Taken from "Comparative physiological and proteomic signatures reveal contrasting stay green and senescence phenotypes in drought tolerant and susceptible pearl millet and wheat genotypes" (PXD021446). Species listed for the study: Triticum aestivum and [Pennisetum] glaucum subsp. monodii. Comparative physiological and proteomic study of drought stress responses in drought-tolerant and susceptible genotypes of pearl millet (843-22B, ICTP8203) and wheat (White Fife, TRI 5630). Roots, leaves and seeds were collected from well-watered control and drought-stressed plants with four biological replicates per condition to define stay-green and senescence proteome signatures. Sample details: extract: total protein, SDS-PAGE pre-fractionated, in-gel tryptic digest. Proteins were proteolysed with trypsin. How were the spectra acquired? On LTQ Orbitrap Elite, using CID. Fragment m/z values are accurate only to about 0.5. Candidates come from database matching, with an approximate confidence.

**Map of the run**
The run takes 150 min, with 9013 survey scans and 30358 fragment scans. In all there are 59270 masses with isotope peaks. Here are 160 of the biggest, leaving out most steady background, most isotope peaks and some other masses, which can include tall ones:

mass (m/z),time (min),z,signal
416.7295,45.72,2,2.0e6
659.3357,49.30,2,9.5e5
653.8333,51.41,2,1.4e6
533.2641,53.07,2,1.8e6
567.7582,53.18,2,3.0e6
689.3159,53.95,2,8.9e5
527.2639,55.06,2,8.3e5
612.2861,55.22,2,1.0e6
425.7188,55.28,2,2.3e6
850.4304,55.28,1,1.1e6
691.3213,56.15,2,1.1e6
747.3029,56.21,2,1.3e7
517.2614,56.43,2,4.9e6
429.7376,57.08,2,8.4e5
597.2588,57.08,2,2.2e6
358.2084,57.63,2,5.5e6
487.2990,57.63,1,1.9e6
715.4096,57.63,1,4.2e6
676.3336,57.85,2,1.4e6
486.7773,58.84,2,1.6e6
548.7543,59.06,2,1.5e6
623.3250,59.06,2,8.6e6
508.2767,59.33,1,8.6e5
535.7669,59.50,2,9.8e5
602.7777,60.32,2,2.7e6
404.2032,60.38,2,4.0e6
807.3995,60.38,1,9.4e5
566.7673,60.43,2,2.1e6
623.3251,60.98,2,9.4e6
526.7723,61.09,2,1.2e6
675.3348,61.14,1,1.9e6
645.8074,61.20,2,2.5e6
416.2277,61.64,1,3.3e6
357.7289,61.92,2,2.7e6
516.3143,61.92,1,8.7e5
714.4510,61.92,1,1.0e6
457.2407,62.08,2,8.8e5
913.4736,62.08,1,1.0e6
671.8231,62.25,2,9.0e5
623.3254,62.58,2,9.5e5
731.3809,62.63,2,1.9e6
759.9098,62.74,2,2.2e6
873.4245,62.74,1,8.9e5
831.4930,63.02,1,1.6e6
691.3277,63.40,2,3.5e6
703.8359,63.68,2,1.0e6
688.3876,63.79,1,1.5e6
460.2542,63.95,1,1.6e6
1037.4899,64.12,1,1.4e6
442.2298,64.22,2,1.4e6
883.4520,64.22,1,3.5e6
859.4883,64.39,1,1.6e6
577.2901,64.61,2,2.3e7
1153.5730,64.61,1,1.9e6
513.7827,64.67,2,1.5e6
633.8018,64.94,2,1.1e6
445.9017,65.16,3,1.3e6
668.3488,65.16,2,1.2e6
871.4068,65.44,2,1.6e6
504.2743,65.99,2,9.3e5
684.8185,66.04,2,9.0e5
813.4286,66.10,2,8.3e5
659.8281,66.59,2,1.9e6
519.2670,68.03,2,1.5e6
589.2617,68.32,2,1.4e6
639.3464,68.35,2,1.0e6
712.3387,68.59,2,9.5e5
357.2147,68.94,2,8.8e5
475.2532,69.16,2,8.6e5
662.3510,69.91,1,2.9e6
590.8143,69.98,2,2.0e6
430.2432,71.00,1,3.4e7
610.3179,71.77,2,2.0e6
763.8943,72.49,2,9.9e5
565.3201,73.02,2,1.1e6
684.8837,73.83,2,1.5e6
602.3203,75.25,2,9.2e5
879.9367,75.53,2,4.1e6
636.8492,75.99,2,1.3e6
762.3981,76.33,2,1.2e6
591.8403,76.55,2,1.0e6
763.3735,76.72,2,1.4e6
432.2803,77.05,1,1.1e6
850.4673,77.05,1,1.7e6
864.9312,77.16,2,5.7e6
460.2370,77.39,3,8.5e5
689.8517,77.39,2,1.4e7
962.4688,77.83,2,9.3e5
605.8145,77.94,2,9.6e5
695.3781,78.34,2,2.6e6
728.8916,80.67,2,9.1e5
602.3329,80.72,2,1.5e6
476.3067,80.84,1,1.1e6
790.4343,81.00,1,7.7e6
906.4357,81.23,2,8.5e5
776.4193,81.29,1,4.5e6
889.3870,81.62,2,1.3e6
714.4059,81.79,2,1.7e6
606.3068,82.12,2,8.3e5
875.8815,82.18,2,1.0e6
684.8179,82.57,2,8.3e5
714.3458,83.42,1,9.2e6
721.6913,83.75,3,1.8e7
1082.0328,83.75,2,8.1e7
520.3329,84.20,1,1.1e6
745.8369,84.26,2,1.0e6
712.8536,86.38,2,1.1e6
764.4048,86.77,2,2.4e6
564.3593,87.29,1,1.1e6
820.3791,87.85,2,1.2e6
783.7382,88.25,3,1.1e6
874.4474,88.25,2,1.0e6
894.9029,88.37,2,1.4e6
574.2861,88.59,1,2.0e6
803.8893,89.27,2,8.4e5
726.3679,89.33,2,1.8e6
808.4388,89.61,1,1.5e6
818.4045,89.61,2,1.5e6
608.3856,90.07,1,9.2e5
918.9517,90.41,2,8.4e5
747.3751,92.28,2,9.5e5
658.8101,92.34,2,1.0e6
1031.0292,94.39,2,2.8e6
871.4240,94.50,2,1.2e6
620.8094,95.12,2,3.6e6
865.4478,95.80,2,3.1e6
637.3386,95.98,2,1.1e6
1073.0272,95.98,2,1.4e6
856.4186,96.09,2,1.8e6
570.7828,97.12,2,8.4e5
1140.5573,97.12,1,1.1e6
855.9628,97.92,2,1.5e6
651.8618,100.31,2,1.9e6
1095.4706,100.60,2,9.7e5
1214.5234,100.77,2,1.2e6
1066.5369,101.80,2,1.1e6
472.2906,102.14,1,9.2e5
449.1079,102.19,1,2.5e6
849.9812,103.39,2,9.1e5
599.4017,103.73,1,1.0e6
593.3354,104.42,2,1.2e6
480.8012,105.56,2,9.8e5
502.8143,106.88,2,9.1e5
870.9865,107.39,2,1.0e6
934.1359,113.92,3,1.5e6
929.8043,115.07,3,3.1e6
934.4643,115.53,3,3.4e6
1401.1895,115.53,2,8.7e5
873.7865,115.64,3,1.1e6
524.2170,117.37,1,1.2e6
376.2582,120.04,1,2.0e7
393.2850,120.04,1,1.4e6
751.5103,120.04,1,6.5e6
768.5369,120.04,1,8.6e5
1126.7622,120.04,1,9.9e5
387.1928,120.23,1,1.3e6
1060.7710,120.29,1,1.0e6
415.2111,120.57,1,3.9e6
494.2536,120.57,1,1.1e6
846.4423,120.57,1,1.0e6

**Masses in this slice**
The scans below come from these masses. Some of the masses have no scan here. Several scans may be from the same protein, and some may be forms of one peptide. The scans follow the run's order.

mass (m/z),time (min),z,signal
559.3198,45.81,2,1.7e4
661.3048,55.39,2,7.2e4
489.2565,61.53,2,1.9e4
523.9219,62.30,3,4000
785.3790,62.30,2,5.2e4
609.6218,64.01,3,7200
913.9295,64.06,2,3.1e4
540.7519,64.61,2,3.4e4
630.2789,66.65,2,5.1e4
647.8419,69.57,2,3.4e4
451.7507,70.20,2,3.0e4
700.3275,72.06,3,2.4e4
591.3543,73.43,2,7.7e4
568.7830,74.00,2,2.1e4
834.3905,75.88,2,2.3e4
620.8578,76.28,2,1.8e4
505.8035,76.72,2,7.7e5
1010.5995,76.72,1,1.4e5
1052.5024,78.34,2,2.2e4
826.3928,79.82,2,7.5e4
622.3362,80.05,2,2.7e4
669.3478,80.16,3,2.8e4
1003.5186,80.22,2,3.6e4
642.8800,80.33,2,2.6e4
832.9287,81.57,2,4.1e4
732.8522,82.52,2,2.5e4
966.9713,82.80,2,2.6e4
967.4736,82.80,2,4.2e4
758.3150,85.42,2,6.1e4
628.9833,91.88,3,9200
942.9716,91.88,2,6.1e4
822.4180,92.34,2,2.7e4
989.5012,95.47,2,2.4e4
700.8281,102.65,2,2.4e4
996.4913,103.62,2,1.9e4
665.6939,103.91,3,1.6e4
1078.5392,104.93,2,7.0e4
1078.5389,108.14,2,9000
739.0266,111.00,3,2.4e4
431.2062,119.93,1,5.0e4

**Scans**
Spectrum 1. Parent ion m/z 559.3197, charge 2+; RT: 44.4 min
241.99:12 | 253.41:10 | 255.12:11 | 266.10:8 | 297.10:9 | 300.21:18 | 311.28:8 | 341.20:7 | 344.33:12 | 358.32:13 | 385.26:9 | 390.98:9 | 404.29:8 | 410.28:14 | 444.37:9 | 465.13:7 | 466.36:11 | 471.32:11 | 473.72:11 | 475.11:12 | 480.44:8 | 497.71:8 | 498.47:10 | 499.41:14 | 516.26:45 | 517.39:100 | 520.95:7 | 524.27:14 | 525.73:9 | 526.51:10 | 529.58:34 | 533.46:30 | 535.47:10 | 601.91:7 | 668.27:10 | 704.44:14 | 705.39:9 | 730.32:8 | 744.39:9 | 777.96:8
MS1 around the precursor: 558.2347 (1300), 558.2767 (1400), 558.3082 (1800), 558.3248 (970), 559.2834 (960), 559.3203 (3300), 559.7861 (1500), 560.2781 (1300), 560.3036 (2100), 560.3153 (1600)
Peak identities: nothing assigned
Candidates, best first: unknown

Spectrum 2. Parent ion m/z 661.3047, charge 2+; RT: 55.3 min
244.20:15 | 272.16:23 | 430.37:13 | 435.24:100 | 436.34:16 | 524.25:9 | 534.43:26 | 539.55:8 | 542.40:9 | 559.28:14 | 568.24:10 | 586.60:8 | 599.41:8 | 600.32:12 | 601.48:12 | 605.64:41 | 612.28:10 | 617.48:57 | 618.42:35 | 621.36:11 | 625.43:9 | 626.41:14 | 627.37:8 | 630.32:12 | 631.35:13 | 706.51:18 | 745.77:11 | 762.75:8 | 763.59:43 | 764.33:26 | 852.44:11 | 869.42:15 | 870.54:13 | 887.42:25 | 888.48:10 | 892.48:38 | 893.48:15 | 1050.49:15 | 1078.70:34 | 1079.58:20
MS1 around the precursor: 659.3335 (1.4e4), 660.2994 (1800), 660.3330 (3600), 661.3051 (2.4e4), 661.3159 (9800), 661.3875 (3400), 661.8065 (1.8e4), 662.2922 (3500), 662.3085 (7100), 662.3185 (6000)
Peak identities: y2 = 272.16, y3 = 435.24, y4 = 534.43, y5 = 605.64, y6 = 706.51, y7 = 763.59, y8 = 892.48, y10 = 1078.70, b2 = 244.20, b4 = 430.37, b5 = 559.28, b9 = 887.42, b10 = 1050.49, b5-NH3 = 542.40, b6-NH3 = 599.41, b9-H2O = 869.42, y3 M+1 = 436.34, b9 M+1 = 888.48, y8 M+1 = 893.48, y10 M+1 = 1079.58
Candidates, best first:
1) NEGEEGTAVYPR, near certain

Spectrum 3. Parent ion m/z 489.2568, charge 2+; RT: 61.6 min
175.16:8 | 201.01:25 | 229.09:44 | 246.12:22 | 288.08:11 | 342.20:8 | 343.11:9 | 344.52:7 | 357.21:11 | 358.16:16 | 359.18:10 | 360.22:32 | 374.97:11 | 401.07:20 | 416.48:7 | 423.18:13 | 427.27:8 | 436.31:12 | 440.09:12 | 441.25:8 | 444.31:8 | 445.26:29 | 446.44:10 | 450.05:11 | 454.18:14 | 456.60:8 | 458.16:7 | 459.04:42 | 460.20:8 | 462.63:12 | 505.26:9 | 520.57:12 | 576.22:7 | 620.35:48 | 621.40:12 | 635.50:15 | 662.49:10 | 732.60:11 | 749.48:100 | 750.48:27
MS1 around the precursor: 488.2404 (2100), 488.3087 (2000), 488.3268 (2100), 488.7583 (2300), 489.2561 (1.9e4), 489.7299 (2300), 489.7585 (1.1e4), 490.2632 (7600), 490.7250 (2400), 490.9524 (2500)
Peak identities: y1 = 175.16, y2 = 246.12, y3 = 360.22, y5 = 620.35, y6 = 749.48, b2 = 229.09, b3 = 358.16, b4 = 505.26, y3-H2O = 342.20, y5 M+1 = 621.40, y6 M+1 = 750.48
Candidates, best first:
1) VEEFINAR, near certain

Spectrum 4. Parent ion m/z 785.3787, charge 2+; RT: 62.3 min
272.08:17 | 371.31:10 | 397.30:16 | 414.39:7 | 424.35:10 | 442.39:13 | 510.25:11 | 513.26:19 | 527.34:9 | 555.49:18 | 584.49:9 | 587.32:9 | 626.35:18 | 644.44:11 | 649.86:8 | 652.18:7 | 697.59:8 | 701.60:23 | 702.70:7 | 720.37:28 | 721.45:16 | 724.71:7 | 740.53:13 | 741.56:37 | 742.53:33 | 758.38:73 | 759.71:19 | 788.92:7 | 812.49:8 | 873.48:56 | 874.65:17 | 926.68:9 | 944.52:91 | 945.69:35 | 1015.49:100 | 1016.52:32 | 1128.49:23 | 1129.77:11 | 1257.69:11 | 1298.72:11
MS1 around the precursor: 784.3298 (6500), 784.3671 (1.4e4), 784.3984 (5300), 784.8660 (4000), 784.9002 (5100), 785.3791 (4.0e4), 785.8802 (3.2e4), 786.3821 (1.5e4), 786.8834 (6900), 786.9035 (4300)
Peak identities: y2 = 272.08, y5 = 587.32, y6 = 644.44, y7 = 701.60, y8 = 758.38, y9 = 873.48, y10 = 944.52, y11 = 1015.49, y12 = 1128.49, y13 = 1257.69, b5 = 442.39, b6 = 555.49, b8 = 697.59, b9 = 812.49, b11 = 926.68, b15 = 1298.72, y4-NH3 = 513.26, y8-H2O = 740.53, b5-H2O = 424.35, a5 = 414.39, a6 = 527.34, b7 or y6-H2O = 626.35, y7 M+1 = 702.70, y9 M+1 = 874.65, y10 M+1 = 945.69, y11 M+1 = 1016.52
Candidates, best first:
1) LAGAEIAADGGGGEEPR, near certain

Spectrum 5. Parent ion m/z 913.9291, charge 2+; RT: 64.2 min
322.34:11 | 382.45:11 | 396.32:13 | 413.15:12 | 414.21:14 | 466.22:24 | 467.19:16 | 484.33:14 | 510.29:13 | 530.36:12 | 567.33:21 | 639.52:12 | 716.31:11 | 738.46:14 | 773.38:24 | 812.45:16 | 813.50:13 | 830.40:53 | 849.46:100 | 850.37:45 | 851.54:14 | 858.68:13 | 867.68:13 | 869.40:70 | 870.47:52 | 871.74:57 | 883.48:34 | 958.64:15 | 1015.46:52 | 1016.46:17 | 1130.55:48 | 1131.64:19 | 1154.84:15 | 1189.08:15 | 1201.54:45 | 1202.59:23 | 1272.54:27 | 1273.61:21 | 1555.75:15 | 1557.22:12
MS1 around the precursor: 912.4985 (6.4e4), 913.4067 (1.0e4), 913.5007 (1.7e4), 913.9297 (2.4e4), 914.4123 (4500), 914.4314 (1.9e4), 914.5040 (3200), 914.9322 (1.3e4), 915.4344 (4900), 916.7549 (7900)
Peak identities: y4 = 530.36, y6 = 716.31, y7 = 773.38, y8 = 830.40, y10 = 958.64, y11 = 1015.46, y12 = 1130.55, y13 = 1201.54, y14 = 1272.54, b9 = 812.45, b10 = 869.40, b18 = 1555.75, a5 = 414.21, y11 M+1 = 1016.46, y12 M+1 = 1131.64, y13 M+1 = 1202.59, y14 M+1 = 1273.61
Candidates, best first:
1) LAGAEIAADGGAGGGEEEPR, near certain

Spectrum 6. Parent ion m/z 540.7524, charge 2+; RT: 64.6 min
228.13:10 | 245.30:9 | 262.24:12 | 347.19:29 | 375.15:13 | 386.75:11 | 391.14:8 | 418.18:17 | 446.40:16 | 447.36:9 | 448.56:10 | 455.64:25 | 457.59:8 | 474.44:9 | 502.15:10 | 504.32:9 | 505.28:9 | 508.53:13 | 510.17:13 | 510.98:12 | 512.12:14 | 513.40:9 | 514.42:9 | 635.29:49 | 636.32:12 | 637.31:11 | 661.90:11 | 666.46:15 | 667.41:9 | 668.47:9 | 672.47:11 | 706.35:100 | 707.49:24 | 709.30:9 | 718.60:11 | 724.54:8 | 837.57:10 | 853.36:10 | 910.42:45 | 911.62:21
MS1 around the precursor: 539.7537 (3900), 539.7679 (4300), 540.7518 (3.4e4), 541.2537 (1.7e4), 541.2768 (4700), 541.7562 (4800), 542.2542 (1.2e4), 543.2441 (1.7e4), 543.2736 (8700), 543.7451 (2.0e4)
Peak identities: y2 = 262.24, y3 = 391.14, y5 = 635.29, y6 = 706.35, y7 = 853.36, y8 = 910.42, b3 = 228.13, b4 = 375.15, b5 = 446.40, a4 = 347.19, y5 M+1 = 636.32, y6 M+1 = 707.49, y8 M+1 = 911.62
Candidates, best first:
1) GLGFADEESR, near certain

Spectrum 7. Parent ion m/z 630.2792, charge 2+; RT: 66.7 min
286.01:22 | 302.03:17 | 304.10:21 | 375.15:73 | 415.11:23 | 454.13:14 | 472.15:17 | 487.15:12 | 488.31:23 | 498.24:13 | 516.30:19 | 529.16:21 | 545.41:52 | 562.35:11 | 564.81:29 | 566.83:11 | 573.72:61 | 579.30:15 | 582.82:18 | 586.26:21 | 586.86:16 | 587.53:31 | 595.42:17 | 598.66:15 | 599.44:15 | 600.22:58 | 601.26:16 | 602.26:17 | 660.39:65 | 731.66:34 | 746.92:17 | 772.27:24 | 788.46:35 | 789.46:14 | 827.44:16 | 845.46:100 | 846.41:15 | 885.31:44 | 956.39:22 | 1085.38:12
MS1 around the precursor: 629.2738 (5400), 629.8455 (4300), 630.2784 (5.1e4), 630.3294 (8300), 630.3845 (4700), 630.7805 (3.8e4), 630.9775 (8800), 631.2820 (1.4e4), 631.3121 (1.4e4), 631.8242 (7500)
Peak identities: y2 = 304.10, y3 = 375.15, y4 = 488.31, y5 = 545.41, y6 = 660.39, y8 = 788.46, y9 = 845.46, y11²⁺ = 516.30, y12²⁺ = 573.72, b3 = 286.01, b4 = 415.11, b5 = 472.15, b6 = 529.16, b7 = 600.22, b9 = 772.27, b10 = 885.31, b11 = 956.39, b12 = 1085.38, y9-H2O = 827.44, b5-H2O = 454.13, b7 M+1 = 601.26, y8 M+1 = 789.46, y9 M+1 = 846.41
Candidates, best first:
1) [Acetyl]-ADGEGGADGLAER, near certain

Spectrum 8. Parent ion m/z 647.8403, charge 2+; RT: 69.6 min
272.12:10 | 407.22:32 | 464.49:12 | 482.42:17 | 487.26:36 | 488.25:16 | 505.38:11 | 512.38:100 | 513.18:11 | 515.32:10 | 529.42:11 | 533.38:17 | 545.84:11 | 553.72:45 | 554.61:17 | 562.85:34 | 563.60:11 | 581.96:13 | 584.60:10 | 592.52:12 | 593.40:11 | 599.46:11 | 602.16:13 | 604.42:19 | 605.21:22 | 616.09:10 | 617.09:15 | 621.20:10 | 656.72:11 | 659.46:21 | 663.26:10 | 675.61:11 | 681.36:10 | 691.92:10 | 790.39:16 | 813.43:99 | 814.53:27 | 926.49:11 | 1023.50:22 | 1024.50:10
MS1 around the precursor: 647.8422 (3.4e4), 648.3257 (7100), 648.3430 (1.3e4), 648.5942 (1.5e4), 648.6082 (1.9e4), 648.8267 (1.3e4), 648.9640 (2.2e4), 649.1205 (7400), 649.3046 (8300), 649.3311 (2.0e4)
Peak identities: y4 = 487.26, y5 = 602.16, y7 = 813.43, y7²⁺ = 407.22, y8 = 926.49, y9 = 1023.50, y9²⁺ = 512.38, y10²⁺ = 562.85, b3 = 272.12, b5 = 482.42, b8-H2O = 790.39, y4 M+1 = 488.25, y7 M+1 = 814.53, y9 M+1 = 1024.50
Candidates, best first:
1) GLTPLPNDPTNR, very likely

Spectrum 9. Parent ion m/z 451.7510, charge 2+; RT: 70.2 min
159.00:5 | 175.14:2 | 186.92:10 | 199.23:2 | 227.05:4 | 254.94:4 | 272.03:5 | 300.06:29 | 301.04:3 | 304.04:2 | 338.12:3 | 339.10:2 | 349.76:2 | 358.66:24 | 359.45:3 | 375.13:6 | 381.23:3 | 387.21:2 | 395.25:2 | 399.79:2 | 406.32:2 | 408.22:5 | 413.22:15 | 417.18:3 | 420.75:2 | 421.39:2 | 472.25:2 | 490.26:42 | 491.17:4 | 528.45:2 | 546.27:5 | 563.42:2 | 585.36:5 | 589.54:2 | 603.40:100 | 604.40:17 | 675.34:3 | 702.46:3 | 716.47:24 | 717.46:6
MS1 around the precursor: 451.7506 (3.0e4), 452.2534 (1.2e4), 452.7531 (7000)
Peak identities: y1 = 175.14, y3 = 375.13, y4 = 490.26, y5 = 603.40, y6 = 716.47, y6²⁺ = 358.66, b2 = 186.92, b3 = 300.06, b4 = 413.22, b5 = 528.45, y5-H2O = 585.36, b4-H2O = 395.25, a2 = 159.00, a3 = 272.03, y4 M+1 = 491.17, y5 M+1 = 604.40, y6 M+1 = 717.46
Candidates, best first:
1) DAILDTVR, near certain

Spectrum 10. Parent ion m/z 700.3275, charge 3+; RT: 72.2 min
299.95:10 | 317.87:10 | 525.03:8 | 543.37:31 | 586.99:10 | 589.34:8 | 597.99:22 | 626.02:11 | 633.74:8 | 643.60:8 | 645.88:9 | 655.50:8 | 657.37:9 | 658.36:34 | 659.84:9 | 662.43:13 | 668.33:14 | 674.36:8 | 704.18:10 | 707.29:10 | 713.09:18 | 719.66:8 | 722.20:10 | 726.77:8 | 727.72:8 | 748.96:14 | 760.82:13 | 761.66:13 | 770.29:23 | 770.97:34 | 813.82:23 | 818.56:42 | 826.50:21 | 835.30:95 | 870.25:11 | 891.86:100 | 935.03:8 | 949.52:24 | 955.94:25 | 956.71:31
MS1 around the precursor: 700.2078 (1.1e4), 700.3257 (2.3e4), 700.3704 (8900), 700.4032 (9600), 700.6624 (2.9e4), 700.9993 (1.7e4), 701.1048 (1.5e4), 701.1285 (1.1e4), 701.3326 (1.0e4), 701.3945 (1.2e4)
Peak identities: y5 = 589.34, y10²⁺ = 597.99, y11²⁺ = 662.43, y12²⁺ = 713.09, y13²⁺ = 770.29, y14²⁺ = 835.30, y15²⁺ = 891.86, y16²⁺ = 955.94, b6-H2O = 657.37
Candidates, best first:
1) TSELEDTEFSSFHSGVK[Carbamyl]R, likely

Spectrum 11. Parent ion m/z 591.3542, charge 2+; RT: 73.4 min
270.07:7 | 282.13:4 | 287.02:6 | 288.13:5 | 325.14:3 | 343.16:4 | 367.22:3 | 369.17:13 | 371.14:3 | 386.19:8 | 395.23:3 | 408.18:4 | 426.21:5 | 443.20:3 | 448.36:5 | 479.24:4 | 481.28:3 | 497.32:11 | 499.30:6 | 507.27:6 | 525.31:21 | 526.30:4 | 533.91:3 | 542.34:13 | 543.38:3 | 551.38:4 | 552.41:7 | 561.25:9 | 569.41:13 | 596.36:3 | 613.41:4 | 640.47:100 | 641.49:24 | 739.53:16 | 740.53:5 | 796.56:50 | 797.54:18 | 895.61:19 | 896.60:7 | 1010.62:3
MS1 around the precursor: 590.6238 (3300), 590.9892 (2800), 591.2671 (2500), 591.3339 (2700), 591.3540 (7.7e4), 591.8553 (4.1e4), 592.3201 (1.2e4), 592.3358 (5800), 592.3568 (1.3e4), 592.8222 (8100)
Peak identities: y5 = 569.41, y6 = 640.47, y7 = 739.53, y8 = 796.56, y9 = 895.61, y10 = 1010.62, b3 = 386.19, b4 = 443.20, b5 = 542.34, b6 = 613.41, y5-H2O = 551.38, y5-NH3 = 552.41, b2-NH3 = 270.07, b3-NH3 = 369.17, b4-NH3 = 426.21, b5-NH3 = 525.31, b6-NH3 = 596.36, b5-NH3 M+1 = 526.30, b5 M+1 = 543.38, y6 M+1 = 641.49, y7 M+1 = 740.53, y8 M+1 = 797.54, y9 M+1 = 896.60
Candidates, best first:
1) K[Carbamyl]DVGVAPALIR, likely
2) [Carbamyl]-KDVGVAPALIR, long shot

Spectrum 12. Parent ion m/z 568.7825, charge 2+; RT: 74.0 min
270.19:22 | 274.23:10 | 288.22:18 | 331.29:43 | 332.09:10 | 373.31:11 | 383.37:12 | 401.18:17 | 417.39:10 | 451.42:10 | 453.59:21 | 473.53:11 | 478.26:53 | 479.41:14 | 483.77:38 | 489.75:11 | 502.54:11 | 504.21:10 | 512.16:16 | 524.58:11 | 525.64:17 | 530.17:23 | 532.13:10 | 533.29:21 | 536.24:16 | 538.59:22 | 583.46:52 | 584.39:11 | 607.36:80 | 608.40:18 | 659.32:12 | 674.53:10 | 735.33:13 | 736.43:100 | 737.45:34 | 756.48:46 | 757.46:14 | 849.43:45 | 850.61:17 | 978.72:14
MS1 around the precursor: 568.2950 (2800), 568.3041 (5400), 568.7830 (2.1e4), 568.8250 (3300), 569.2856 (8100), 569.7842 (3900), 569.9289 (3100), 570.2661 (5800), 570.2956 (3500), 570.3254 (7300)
Peak identities: y2 = 274.23, y3 = 331.29, y4 = 478.26, y5 = 607.36, y6 = 736.43, y7 = 849.43, y8 = 978.72, y8²⁺ = 489.75, y9²⁺ = 533.29, b3 = 288.22, b4 = 401.18, b5 = 530.17, b6 = 659.32, b3-H2O = 270.19, b4-H2O = 383.37, b5-H2O = 512.16, a4 = 373.31, y4 M+1 = 479.41, y5 M+1 = 608.40, y6 M+1 = 737.45, y7 M+1 = 850.61
Candidates, best first:
1) ASELEEFGVR, near certain

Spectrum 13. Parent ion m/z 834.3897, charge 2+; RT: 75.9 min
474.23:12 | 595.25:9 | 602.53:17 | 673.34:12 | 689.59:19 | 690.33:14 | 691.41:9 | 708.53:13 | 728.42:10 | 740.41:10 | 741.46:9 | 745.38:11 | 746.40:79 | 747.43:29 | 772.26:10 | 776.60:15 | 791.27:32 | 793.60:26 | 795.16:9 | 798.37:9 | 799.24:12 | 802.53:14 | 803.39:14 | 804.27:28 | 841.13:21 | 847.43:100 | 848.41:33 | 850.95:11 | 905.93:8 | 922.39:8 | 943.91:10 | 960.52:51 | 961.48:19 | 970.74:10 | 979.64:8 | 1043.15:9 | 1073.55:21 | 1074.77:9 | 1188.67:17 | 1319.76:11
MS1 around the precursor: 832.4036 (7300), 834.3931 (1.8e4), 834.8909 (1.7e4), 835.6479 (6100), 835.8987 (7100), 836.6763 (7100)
Peak identities: y4 = 474.23, y5 = 602.53, y6 = 689.59, y7 = 746.40, y8 = 847.43, y9 = 960.52, y10 = 1073.55, y11 = 1188.67, y12 = 1319.76, b5 = 595.25, b8 = 922.39, b9 = 979.64, y7-H2O = 728.42, b6-H2O = 690.33, b7-H2O = 803.39, b7-NH3 = 804.27, b6 or y13-H2O²⁺ = 708.53, y7 M+1 = 747.43, y8 M+1 = 848.41
Candidates, best first:
1) M[Oxidation]SNMDLLTGSQGEIR, likely
2) MSNM[Oxidation]DLLTGSQGEIR, long shot

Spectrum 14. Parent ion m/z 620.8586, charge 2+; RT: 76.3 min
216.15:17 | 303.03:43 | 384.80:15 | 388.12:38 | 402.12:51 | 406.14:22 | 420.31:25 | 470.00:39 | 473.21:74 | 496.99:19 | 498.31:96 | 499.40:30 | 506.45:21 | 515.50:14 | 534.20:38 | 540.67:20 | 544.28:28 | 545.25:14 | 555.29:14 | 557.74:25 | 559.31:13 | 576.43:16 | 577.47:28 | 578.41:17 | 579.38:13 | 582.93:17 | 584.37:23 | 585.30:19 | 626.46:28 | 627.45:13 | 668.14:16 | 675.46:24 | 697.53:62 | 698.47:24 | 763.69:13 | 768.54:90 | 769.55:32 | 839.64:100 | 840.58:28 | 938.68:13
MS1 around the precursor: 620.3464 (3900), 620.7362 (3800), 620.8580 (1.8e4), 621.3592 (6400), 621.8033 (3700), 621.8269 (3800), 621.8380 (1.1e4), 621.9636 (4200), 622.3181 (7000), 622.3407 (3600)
Peak identities: y4 = 498.31, y5 = 626.46, y6 = 697.53, y7 = 768.54, y7²⁺ = 384.80, y8 = 839.64, y8²⁺ = 420.31, y9 = 938.68, y9²⁺ = 470.00, b2 = 303.03, b3 = 402.12, b4 = 473.21, b5 = 544.28, y10²⁺ or b10²⁺ = 534.20, y4 M+1 = 499.40, b5 M+1 = 545.25, y5 M+1 = 627.45, y6 M+1 = 698.47, y7 M+1 = 769.55, y8 M+1 = 840.58
Candidates, best first:
1) [Acetyl]-MEVAAAKPILR, near certain

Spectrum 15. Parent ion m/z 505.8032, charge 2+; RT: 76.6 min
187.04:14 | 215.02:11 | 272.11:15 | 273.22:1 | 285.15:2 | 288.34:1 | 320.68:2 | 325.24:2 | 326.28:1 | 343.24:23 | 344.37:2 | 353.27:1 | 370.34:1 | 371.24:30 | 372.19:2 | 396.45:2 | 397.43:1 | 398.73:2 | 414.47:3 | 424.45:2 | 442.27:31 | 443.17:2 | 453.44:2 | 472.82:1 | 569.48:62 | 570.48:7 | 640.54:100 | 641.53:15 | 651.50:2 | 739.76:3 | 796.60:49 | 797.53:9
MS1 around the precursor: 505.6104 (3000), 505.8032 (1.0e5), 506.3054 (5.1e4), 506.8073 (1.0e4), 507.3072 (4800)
Peak identities: y5 = 569.48, y5²⁺ = 285.15, y6 = 640.54, y7 = 739.76, y8 = 796.60, y8²⁺ = 398.73, b2 = 215.02, b3 = 272.11, b4 = 371.24, b5 = 442.27, b5-H2O = 424.45, a2 = 187.04, a4 = 343.24, b4 M+1 = 372.19, b5 M+1 = 443.17, y5 M+1 = 570.48, y6 M+1 = 641.53, y8 M+1 = 797.53
Candidates, best first:
1) DVGVAPALIR, near certain

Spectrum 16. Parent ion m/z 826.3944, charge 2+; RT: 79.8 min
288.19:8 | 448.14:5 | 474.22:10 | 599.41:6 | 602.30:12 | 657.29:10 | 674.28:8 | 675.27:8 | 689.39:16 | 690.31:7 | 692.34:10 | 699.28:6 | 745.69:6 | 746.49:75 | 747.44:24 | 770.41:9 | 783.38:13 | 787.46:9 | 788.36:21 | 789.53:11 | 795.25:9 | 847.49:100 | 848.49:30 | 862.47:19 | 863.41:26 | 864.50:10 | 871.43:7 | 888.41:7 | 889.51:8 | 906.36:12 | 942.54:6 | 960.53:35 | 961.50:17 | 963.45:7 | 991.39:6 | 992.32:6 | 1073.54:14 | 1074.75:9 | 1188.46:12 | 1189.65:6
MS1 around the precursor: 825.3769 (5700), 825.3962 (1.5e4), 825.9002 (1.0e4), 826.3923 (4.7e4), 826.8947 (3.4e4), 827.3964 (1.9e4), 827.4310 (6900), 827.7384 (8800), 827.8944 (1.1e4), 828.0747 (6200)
Peak identities: y2 = 288.19, y4 = 474.22, y5 = 602.30, y6 = 689.39, y7 = 746.49, y8 = 847.49, y9 = 960.53, y10 = 1073.54, b6 = 692.34, b8 = 906.36, b9 = 963.45, y9-H2O = 942.54, b6-H2O = 674.28, b7-NH3 = 788.36, b8-H2O = 888.41, b8-NH3 = 889.51, y6 M+1 = 690.31, y7 M+1 = 747.44, b7-NH3 M+1 = 789.53, y8 M+1 = 848.49, y9 M+1 = 961.50
Candidates, best first:
1) MSNMDLLTGSQGEIR, near certain

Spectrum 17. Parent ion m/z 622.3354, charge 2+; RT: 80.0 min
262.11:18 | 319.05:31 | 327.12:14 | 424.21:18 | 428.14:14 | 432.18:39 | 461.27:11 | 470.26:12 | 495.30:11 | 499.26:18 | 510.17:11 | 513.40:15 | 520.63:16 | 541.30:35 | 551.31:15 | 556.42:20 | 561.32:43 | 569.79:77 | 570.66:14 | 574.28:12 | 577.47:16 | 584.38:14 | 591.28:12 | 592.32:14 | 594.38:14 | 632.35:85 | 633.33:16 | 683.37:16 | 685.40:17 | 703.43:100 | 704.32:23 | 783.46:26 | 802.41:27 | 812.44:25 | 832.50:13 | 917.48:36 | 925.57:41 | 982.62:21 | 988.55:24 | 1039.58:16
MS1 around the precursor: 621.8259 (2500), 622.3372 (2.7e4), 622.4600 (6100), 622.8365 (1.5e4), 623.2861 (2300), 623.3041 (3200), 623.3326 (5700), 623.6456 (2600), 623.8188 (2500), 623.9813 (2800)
Peak identities: y2 = 262.11, y3 = 319.05, y4 = 432.18, y5 = 561.32, y6 = 632.35, y7 = 703.43, y8 = 802.41, y9 = 917.48, y10 = 988.55, y11²⁺ = 551.31, b4 = 327.12, b6 = 541.30, b8 = 683.37, b9 = 812.44, b10 = 925.57, b11 = 982.62, y7-H2O = 685.40, b5-H2O = 424.21, b7-H2O = 594.38, a7 = 584.38, y6 M+1 = 633.33, y7 M+1 = 704.32
Candidates, best first:
1) AAIADVAAELGSR, near certain

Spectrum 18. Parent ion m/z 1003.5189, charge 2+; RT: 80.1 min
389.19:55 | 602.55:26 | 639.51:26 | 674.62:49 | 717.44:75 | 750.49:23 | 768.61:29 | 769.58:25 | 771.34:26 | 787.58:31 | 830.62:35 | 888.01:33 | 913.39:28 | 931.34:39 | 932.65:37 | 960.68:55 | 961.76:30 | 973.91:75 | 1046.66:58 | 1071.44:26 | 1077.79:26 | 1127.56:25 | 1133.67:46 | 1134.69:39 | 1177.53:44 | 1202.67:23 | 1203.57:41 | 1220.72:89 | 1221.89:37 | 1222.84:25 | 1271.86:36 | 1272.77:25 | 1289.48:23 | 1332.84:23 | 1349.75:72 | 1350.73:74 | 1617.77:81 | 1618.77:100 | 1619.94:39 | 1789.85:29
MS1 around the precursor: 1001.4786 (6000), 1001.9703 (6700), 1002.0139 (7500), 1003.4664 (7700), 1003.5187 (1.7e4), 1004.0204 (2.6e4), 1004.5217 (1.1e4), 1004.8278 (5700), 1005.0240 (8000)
Peak identities: y3 = 389.19, y5 = 602.55, y6 = 717.44, y7 = 830.62, y9 = 1046.66, y10 = 1133.67, y11 = 1220.72, y12 = 1349.75, b9 = 960.68, b15 = 1617.77, y11-H2O = 1202.67, b6-H2O = 639.51, b7-H2O = 768.61, b9 M+1 = 961.76, y10 M+1 = 1134.69, y11 M+1 = 1221.89, y12 M+1 = 1350.73, b15 M+1 = 1618.77
Candidates, best first:
1) TITLEVESSDTIDNVK[Carbamyl]AK, very likely

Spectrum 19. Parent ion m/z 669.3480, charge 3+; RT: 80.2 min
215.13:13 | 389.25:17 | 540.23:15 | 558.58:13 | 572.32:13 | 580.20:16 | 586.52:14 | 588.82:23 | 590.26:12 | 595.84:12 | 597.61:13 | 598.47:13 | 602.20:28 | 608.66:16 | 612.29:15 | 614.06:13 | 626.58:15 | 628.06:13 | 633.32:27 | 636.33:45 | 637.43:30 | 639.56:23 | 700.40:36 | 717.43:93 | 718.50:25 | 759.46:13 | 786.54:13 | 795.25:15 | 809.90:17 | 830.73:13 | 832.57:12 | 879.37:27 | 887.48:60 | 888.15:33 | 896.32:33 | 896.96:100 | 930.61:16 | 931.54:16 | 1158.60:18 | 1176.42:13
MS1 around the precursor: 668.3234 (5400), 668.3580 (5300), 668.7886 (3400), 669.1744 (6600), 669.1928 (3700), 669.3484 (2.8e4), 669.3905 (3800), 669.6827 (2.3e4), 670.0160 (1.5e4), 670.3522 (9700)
Same neutral mass as scan 18, in a different charge state and at about the same time. Recurring here: that scan's y3, y6 and y7.
Peak identities: y3 = 389.25, y6 = 717.43, y7 = 830.73, y8 = 931.54, y16²⁺ = 896.32, b2 = 215.13, b7 = 786.54, b11 = 1176.42, b11²⁺ = 588.82, b17²⁺ = 930.61, y6-NH3 = 700.40, y16-H2O²⁺ = 887.48, b5-H2O = 540.23, b11-H2O = 1158.60, y6 M+1 = 718.50
Candidates, best first:
1) TITLEVESSDTIDNVK[Carbamyl]AK, very likely

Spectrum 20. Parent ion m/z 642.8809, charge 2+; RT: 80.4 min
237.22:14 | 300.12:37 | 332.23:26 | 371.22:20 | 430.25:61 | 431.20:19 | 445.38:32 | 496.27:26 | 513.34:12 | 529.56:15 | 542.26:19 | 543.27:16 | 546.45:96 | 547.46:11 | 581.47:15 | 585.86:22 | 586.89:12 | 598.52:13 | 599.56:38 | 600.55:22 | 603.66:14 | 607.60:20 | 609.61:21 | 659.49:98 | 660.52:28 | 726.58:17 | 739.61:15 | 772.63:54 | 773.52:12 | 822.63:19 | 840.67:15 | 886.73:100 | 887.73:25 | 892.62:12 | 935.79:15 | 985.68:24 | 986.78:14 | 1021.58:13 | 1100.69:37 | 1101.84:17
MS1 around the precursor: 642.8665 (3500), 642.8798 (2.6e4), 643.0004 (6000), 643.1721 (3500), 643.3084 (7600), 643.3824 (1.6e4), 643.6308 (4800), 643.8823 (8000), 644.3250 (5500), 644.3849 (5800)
Peak identities: y3 = 332.23, y4 = 445.38, y5 = 546.45, y6 = 659.49, y7 = 772.63, y8 = 886.73, y9 = 985.68, y10 = 1100.69, b3 = 300.12, b5 = 513.34, b7 = 739.61, b8 = 840.67, b5-NH3 = 496.27, b8-H2O = 822.63, a4 = 371.22, y5 M+1 = 547.46, y6 M+1 = 660.52, y7 M+1 = 773.52, y8 M+1 = 887.73, y9 M+1 = 986.78, y10 M+1 = 1101.84
Candidates, best first:
1) IADVNLITIGQK, near certain

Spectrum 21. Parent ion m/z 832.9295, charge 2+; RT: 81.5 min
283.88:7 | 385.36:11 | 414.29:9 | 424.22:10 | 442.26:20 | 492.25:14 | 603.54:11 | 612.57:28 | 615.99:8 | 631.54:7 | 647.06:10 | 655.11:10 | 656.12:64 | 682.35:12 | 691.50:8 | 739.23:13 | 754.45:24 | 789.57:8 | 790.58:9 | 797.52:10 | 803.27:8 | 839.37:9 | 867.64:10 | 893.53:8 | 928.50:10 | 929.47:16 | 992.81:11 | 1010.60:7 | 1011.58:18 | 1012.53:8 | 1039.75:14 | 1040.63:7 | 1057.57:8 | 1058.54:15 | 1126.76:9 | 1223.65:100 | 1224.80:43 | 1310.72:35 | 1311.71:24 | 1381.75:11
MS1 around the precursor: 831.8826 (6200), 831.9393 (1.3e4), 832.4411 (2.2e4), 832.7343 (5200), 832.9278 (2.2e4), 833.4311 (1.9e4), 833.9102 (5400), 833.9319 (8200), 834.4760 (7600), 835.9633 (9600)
Peak identities: y4 = 492.25, y6 = 754.45, y7 = 867.64, y9 = 1011.58, y10 = 1126.76, y11 = 1223.65, y11²⁺ = 612.57, y12 = 1310.72, y12²⁺ = 656.12, y13 = 1381.75, y13²⁺ = 691.50, b5 = 442.26, b11 = 1010.60, y11-H2O²⁺ = 603.54, y12-H2O²⁺ = 647.06, y13-H2O²⁺ = 682.35, b5-H2O = 424.22, b10-H2O = 893.53, a5 = 414.29, y9 M+1 = 1012.53, y11 M+1 = 1224.80, y12 M+1 = 1311.71
Candidates, best first:
1) GLLASPDGSIVYETSR, near certain

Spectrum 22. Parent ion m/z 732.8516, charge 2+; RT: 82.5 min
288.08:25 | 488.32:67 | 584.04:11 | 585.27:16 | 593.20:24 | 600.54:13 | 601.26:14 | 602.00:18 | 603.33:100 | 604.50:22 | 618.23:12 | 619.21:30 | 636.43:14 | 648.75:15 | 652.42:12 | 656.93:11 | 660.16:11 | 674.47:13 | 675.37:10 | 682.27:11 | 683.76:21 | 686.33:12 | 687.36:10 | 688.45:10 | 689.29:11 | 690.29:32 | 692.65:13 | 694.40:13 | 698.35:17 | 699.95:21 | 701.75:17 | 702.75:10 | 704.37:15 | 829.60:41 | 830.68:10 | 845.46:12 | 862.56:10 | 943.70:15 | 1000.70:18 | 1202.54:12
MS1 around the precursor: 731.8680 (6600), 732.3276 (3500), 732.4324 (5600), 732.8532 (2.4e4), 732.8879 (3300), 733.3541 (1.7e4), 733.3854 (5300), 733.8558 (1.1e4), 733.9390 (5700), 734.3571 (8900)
Peak identities: y2 = 288.08, y4 = 488.32, y5 = 603.33, y7 = 829.60, y8 = 943.70, y9 = 1000.70, y11 = 1202.54, y11²⁺ = 602.00, b6 = 636.43, b8 = 862.56, y5-H2O = 585.27, b6-H2O = 618.23, b6-NH3 = 619.21, b8-NH3 = 845.46, y5 M+1 = 604.50, y7 M+1 = 830.68
Candidates, best first:
1) FDSDGNLIDAEIR, near certain

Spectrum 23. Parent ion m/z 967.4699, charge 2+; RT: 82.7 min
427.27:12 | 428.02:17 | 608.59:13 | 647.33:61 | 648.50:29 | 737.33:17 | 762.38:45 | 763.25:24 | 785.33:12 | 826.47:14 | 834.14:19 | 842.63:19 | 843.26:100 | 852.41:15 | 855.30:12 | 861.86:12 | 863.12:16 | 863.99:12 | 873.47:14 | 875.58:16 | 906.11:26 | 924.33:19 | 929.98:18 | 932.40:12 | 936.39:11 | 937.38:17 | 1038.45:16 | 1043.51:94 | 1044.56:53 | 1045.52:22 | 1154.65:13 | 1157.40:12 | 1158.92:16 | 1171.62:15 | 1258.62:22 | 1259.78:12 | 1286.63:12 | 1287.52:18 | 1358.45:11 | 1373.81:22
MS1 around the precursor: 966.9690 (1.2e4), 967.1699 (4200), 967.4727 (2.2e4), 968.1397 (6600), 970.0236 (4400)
Peak identities: y6 = 647.33, y7 = 762.38, y8 = 875.58, y10 = 1043.51, y12 = 1258.62, y13 = 1373.81, y14²⁺ = 737.33, y16²⁺ = 843.26, b11 = 1171.62, b12 = 1286.63, b8-NH3 = 873.47, y6 M+1 = 648.50, y7 M+1 = 763.25, y10 M+1 = 1044.56, y12 M+1 = 1259.78
Candidates, best first:
1) FTPDVDTNPAIDPNFAAK picked at isotope +1, near certain

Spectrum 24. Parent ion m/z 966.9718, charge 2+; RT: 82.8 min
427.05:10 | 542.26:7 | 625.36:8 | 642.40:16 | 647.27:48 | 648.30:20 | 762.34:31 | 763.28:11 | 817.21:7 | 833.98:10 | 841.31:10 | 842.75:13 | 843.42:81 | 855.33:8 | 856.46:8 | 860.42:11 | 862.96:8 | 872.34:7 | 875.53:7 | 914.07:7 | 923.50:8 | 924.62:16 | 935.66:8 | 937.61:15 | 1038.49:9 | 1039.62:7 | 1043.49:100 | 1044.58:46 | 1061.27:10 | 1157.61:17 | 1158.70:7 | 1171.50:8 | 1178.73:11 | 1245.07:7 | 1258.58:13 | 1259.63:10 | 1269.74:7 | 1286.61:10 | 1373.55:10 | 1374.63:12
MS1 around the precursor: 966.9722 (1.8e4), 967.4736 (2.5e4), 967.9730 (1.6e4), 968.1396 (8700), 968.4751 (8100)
Peak identities: y6 = 647.27, y7 = 762.34, y8 = 875.53, y10 = 1043.49, y11 = 1157.61, y12 = 1258.58, y13 = 1373.55, y16²⁺ = 842.75, b11 = 1171.50, b12 = 1286.61, y16-H2O²⁺ = 833.98, b5-H2O = 542.26, b8-H2O = 872.34, y6 M+1 = 648.30, y7 M+1 = 763.28, y10 M+1 = 1044.58, y11 M+1 = 1158.70, y12 M+1 = 1259.63
Candidates, best first:
1) FTPDVDTNPAIDPNFAAK, very likely

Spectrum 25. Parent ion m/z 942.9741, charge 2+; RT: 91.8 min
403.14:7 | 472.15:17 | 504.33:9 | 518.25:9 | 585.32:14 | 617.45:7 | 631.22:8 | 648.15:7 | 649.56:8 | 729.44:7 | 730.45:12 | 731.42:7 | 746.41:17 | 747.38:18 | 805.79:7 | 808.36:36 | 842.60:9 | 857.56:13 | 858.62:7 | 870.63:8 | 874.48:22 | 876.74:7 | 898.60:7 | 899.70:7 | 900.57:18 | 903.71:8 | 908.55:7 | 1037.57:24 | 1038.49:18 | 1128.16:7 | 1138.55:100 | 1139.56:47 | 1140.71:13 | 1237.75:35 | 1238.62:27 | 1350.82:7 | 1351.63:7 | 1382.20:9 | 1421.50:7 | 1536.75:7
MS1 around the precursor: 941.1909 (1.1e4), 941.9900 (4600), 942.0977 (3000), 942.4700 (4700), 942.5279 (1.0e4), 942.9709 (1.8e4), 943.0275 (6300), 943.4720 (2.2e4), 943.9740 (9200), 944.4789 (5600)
Peak identities: y5 = 504.33, y6 = 617.45, y7 = 746.41, y8 = 874.48, y9 = 1037.57, y10 = 1138.55, y11 = 1237.75, y12 = 1350.82, y15²⁺ = 842.60, b7 = 747.38, y8-NH3 = 857.56, b5-NH3 = 518.25, b6-NH3 = 631.22, b7-NH3 = 730.45, b7-NH3 M+1 = 731.42, y8-NH3 M+1 = 858.62, y9 M+1 = 1038.49, y11 M+1 = 1238.62, y12 M+1 = 1351.63
Candidates, best first:
1) NSFDALVTYQEIATANK, near certain

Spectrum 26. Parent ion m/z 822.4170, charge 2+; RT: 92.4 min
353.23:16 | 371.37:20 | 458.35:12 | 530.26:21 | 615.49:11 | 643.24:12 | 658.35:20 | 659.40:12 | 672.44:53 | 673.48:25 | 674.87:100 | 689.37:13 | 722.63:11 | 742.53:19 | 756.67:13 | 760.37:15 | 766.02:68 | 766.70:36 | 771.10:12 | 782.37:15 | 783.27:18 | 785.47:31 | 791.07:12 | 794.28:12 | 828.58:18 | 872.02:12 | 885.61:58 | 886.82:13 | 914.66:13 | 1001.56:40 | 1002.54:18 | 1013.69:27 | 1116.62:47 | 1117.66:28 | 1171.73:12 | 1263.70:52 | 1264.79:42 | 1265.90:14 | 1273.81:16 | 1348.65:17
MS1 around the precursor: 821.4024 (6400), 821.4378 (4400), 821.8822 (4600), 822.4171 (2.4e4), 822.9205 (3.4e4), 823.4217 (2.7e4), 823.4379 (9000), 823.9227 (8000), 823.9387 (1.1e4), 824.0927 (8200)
Peak identities: y3 = 371.37, y6 = 672.44, y7 = 785.47, y8 = 914.66, y9 = 1001.56, y10 = 1116.62, y11 = 1263.70, y14²⁺ = 766.02, b12 = 1273.81, y3-H2O or a4 = 353.23, y5 or a6 = 615.49, y6 M+1 = 673.48, y9 M+1 = 1002.54, y10 M+1 = 1117.66, y11 M+1 = 1264.79
Candidates, best first:
1) LPGIFDSEIGEDVPR, near certain

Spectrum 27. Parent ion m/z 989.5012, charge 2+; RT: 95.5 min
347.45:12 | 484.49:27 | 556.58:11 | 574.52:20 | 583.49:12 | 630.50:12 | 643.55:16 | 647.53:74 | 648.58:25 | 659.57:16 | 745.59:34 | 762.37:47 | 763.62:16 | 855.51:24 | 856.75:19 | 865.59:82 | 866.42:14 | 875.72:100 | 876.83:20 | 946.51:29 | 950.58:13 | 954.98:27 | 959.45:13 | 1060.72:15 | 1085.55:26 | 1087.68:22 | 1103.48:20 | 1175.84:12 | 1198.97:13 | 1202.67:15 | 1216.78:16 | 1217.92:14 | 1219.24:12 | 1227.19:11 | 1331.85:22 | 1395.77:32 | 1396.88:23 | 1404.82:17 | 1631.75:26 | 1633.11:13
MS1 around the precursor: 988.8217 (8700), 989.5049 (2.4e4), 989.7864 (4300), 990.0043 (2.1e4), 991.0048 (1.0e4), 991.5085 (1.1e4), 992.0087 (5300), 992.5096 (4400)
Peak identities: y6 = 647.53, y7 = 762.37, y8 = 875.72, y10 = 1087.68, y11 = 1202.67, y15 = 1633.11, y16²⁺ = 865.59, b10 = 1103.48, b11 = 1216.78, b12 = 1331.85, y6-NH3 = 630.50, y7-NH3 = 745.59, y12-H2O²⁺ = 643.55, b10-H2O = 1085.55, y6 M+1 = 648.58, y8 M+1 = 876.83, b11 M+1 = 1217.92
Candidates, best first:
1) FTPVDDTDLVIDPNFAAK, very likely

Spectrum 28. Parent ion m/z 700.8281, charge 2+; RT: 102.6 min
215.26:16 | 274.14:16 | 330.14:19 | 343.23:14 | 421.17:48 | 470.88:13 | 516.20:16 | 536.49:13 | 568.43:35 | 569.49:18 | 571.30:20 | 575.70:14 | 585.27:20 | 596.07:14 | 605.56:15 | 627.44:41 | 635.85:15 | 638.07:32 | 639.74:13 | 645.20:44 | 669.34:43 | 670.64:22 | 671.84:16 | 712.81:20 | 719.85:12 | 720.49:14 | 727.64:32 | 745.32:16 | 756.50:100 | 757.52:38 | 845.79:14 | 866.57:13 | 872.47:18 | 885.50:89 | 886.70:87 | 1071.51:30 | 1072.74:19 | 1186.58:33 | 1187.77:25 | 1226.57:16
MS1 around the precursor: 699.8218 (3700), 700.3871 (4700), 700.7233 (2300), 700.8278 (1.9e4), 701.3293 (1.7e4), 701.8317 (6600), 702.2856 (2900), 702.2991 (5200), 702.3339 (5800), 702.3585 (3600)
Peak identities: y2 = 274.14, y3 = 421.17, y4 = 568.43, y5 = 669.34, y6 = 756.50, y7 = 885.50, y8 = 1071.51, y8²⁺ = 536.49, y9 = 1186.58, b2 = 215.26, b3 = 330.14, b4 = 516.20, b5 = 645.20, b10 = 1226.57, y6 M+1 = 757.52, y9 M+1 = 1187.77
Candidates, best first:
1) DVDWESTFFVR, near certain

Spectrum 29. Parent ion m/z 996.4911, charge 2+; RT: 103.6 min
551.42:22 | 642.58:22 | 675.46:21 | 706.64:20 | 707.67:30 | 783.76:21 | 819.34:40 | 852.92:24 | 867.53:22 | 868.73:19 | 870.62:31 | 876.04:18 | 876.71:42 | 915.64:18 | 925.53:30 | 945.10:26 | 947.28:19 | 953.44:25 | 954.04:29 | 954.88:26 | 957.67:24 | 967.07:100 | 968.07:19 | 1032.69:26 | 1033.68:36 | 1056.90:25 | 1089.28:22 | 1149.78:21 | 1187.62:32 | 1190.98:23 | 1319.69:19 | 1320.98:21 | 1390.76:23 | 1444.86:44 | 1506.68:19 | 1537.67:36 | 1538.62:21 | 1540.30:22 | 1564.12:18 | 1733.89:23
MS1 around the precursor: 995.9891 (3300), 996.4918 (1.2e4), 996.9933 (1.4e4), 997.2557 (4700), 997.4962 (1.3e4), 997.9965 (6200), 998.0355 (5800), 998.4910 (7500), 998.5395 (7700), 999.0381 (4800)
Peak identities: nothing assigned
Candidates, best first: no reliable match

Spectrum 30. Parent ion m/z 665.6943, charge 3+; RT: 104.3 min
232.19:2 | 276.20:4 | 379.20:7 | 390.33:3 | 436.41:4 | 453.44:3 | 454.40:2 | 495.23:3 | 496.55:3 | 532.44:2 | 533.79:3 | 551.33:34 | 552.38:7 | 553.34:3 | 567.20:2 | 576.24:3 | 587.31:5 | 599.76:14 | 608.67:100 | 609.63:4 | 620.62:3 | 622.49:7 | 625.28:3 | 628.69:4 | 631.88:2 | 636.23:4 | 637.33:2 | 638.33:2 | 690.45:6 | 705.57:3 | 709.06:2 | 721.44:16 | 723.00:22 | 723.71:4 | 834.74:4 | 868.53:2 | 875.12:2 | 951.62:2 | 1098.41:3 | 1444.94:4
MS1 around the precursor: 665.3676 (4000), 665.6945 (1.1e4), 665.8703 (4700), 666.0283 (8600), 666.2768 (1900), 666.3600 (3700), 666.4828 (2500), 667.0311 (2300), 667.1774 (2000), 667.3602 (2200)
Peak identities: nothing assigned
Candidates, best first: no reliable match

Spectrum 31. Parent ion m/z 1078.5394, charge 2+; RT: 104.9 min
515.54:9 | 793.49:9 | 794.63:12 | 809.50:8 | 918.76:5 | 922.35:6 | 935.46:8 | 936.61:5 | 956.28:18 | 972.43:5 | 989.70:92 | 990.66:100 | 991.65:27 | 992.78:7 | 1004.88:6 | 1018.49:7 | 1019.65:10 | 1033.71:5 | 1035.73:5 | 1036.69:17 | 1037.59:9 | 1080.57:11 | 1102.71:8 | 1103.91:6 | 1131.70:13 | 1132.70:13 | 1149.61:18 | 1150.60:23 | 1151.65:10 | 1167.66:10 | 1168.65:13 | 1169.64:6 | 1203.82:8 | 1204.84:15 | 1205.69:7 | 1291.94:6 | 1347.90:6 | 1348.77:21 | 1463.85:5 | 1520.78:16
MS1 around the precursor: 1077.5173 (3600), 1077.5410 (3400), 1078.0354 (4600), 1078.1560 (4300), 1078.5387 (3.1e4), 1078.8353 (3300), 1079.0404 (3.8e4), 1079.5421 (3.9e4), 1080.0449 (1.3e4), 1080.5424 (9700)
Peak identities: y5 = 515.54, y7 = 793.49, y9 = 989.70, y10 = 1102.71, y11 = 1203.82, y13 = 1347.90, b7 = 809.50, b11 = 1167.66, b9-H2O = 935.46, b10-H2O = 1036.69, b11-H2O = 1149.61, b9-H2O M+1 = 936.61, b10-H2O M+1 = 1037.59
Candidates, best first:
1) VFWGFGDGSTIPVYDTPLGK, very likely

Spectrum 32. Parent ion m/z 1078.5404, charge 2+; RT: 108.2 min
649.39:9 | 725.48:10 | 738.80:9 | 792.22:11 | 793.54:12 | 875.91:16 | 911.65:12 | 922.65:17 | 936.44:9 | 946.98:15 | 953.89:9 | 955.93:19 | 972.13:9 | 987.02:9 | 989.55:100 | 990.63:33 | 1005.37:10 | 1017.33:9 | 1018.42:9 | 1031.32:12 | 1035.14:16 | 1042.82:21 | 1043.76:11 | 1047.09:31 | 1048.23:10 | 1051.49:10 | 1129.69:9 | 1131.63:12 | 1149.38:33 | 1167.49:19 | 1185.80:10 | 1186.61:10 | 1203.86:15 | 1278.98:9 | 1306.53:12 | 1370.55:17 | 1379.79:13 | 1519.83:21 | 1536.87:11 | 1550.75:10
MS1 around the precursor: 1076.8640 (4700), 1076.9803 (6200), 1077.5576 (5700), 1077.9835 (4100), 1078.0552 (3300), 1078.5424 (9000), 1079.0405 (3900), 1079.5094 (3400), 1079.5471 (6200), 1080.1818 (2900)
Same precursor as scan 31, but 3 min later. Shared peaks include that scan's b11, y7, y9 and y11.
Peak identities: y7 = 793.54, y9 = 989.55, y11 = 1203.86, y15 = 1519.83, b11 = 1167.49, y11-H2O = 1185.80, y11-NH3 = 1186.61, y9 M+1 = 990.63
Candidates, best first:
1) VFWGFGDGSTIPVYDTPLGK, very likely

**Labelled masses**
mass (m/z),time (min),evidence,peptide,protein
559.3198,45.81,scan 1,unknown,-
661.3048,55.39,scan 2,NEGEEGTAVYPR,1-aminocyclopropane-1-carboxylate oxidase 1 (W6EIU8)
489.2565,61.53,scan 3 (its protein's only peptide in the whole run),VEEFINAR,Choline kinase N-terminal domain-containing protein (A0A3B6EFX6) (rests on one peptide)
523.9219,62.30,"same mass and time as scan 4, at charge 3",LAGAEIAADGGGGEEPR,Lysine--tRNA ligase (A0A3B6KRE7)
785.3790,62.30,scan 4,LAGAEIAADGGGGEEPR,Lysine--tRNA ligase (A0A3B6KRE7)
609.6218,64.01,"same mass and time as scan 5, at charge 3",LAGAEIAADGGAGGGEEEPR,a variant or close relative of Lysine--tRNA ligase (A0A3B6KRE7)
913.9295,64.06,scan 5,LAGAEIAADGGAGGGEEEPR,a variant or close relative of Lysine--tRNA ligase (A0A3B6KRE7)
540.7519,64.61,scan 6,GLGFADEESR,monodehydroascorbate reductase (NADH) (A0A3B6NTR5)
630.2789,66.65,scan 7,[Acetyl]-ADGEGGADGLAER,Lysine--tRNA ligase (A0A3B6KRE7)
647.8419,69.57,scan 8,GLTPLPNDPTNR,Dirigent protein (A0A9R1GKX5)
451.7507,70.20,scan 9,DAILDTVR,Dirigent protein (A0A9R1GKX5)
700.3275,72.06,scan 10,TSELEDTEFSSFHSGVK[Carbamyl]R (uncertain),"Lysine--tRNA ligase (A0A3B6KRE7), if the peptide is right"
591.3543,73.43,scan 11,K[Carbamyl]DVGVAPALIR (site uncertain),Peroxidase (A0A9R1JJL1)
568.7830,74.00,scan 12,ASELEEFGVR,monodehydroascorbate reductase (NADH) (A0A3B6NTR5)
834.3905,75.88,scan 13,M[Oxidation]SNMDLLTGSQGEIR (site uncertain),Peroxidase (A0A9R1JJL1)
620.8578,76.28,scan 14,[Acetyl]-MEVAAAKPILR,NAD(P)H dehydrogenase (quinone) (W5CWQ6)
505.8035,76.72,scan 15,DVGVAPALIR,Peroxidase (A0A9R1JJL1)
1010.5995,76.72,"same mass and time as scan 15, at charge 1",DVGVAPALIR,Peroxidase (A0A9R1JJL1)
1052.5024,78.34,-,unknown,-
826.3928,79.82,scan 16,MSNMDLLTGSQGEIR,Peroxidase (A0A9R1JJL1)
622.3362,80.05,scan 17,AAIADVAAELGSR,monodehydroascorbate reductase (NADH) (A0A3B6NTR5)
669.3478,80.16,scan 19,TITLEVESSDTIDNVK[Carbamyl]AK,Ubiquitin (P69326)
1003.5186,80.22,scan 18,TITLEVESSDTIDNVK[Carbamyl]AK,Ubiquitin (P69326)
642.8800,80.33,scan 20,IADVNLITIGQK,LysM domain-containing protein (A0A3B6KRD0)
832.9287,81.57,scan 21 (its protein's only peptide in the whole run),GLLASPDGSIVYETSR,"Porphobilinogen deaminase, chloroplastic (A0A3B6QCF8) (rests on one peptide)"
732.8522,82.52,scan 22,FDSDGNLIDAEIR,NAD(P)H dehydrogenase (quinone) (W5CWQ6)
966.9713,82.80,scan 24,FTPDVDTNPAIDPNFAAK,Peroxidase (A0A9R1JJL1)
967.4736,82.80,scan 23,FTPDVDTNPAIDPNFAAK picked at isotope +1,Peroxidase (A0A9R1JJL1)
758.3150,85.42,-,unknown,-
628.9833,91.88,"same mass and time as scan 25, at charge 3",NSFDALVTYQEIATANK,LysM domain-containing protein (A0A3B6KRD0)
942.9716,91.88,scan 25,NSFDALVTYQEIATANK,LysM domain-containing protein (A0A3B6KRD0)
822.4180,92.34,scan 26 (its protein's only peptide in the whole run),LPGIFDSEIGEDVPR,NEDD8-activating enzyme E1 regulatory subunit (A0A3B6MU46) (rests on one peptide)
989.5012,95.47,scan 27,FTPVDDTDLVIDPNFAAK,a variant or close relative of Peroxidase (A0A9R1JJL1)
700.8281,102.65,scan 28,DVDWESTFFVR,1-aminocyclopropane-1-carboxylate oxidase 1 (W6EIU8)
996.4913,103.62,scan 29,unknown,-
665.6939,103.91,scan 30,unknown,-
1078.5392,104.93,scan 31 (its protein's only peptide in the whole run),VFWGFGDGSTIPVYDTPLGK,CN hydrolase domain-containing protein (A0A3B6NSA6) (rests on one peptide)
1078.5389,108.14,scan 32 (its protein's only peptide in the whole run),VFWGFGDGSTIPVYDTPLGK,CN hydrolase domain-containing protein (A0A3B6NSA6) (rests on one peptide)
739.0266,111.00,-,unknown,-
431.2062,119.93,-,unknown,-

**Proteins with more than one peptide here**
- Scans 2 and 28: 2 peptides of 1-aminocyclopropane-1-carboxylate oxidase 1 (W6EIU8, Triticum aestivum). These scans cover residues 93-103 and 285-296 of its 331 residues.
- Scans 4, 5 and 7: 3 peptides of Lysine--tRNA ligase (LOC123105426, A0A3B6KRE7, Triticum aestivum) or of its close relatives. Scan 10 may belong here too.
- Scans 6, 12 and 17: 3 peptides of monodehydroascorbate reductase (NADH) (A0A3B6NTR5, Triticum aestivum). These scans cover residues 127-136 and 420-442 of its 491 residues.
- Scans 8 and 9: 2 peptides of Dirigent protein (CFC21_057012, A0A9R1GKX5, Triticum aestivum). These scans cover residues 52-63 and 126-133 of its 175 residues.
- Scans 11, 13, 15, 16, 23, 24 and 27: 5 peptides of Peroxidase (CAMPLR22A2D_LOCUS5740, A0A9R1JJL1, Triticum aestivum) or of its close relatives.
- Scans 14 and 22: 2 peptides of NAD(P)H dehydrogenase (quinone) (LOC123072543, W5CWQ6, Triticum aestivum). These scans cover residues 1-11 and 164-176 of its 197 residues.
- Scans 20 and 25: 2 peptides of LysM domain-containing protein (A0A3B6KRD0, Triticum aestivum). These scans cover residues 188-216 of its 418 residues.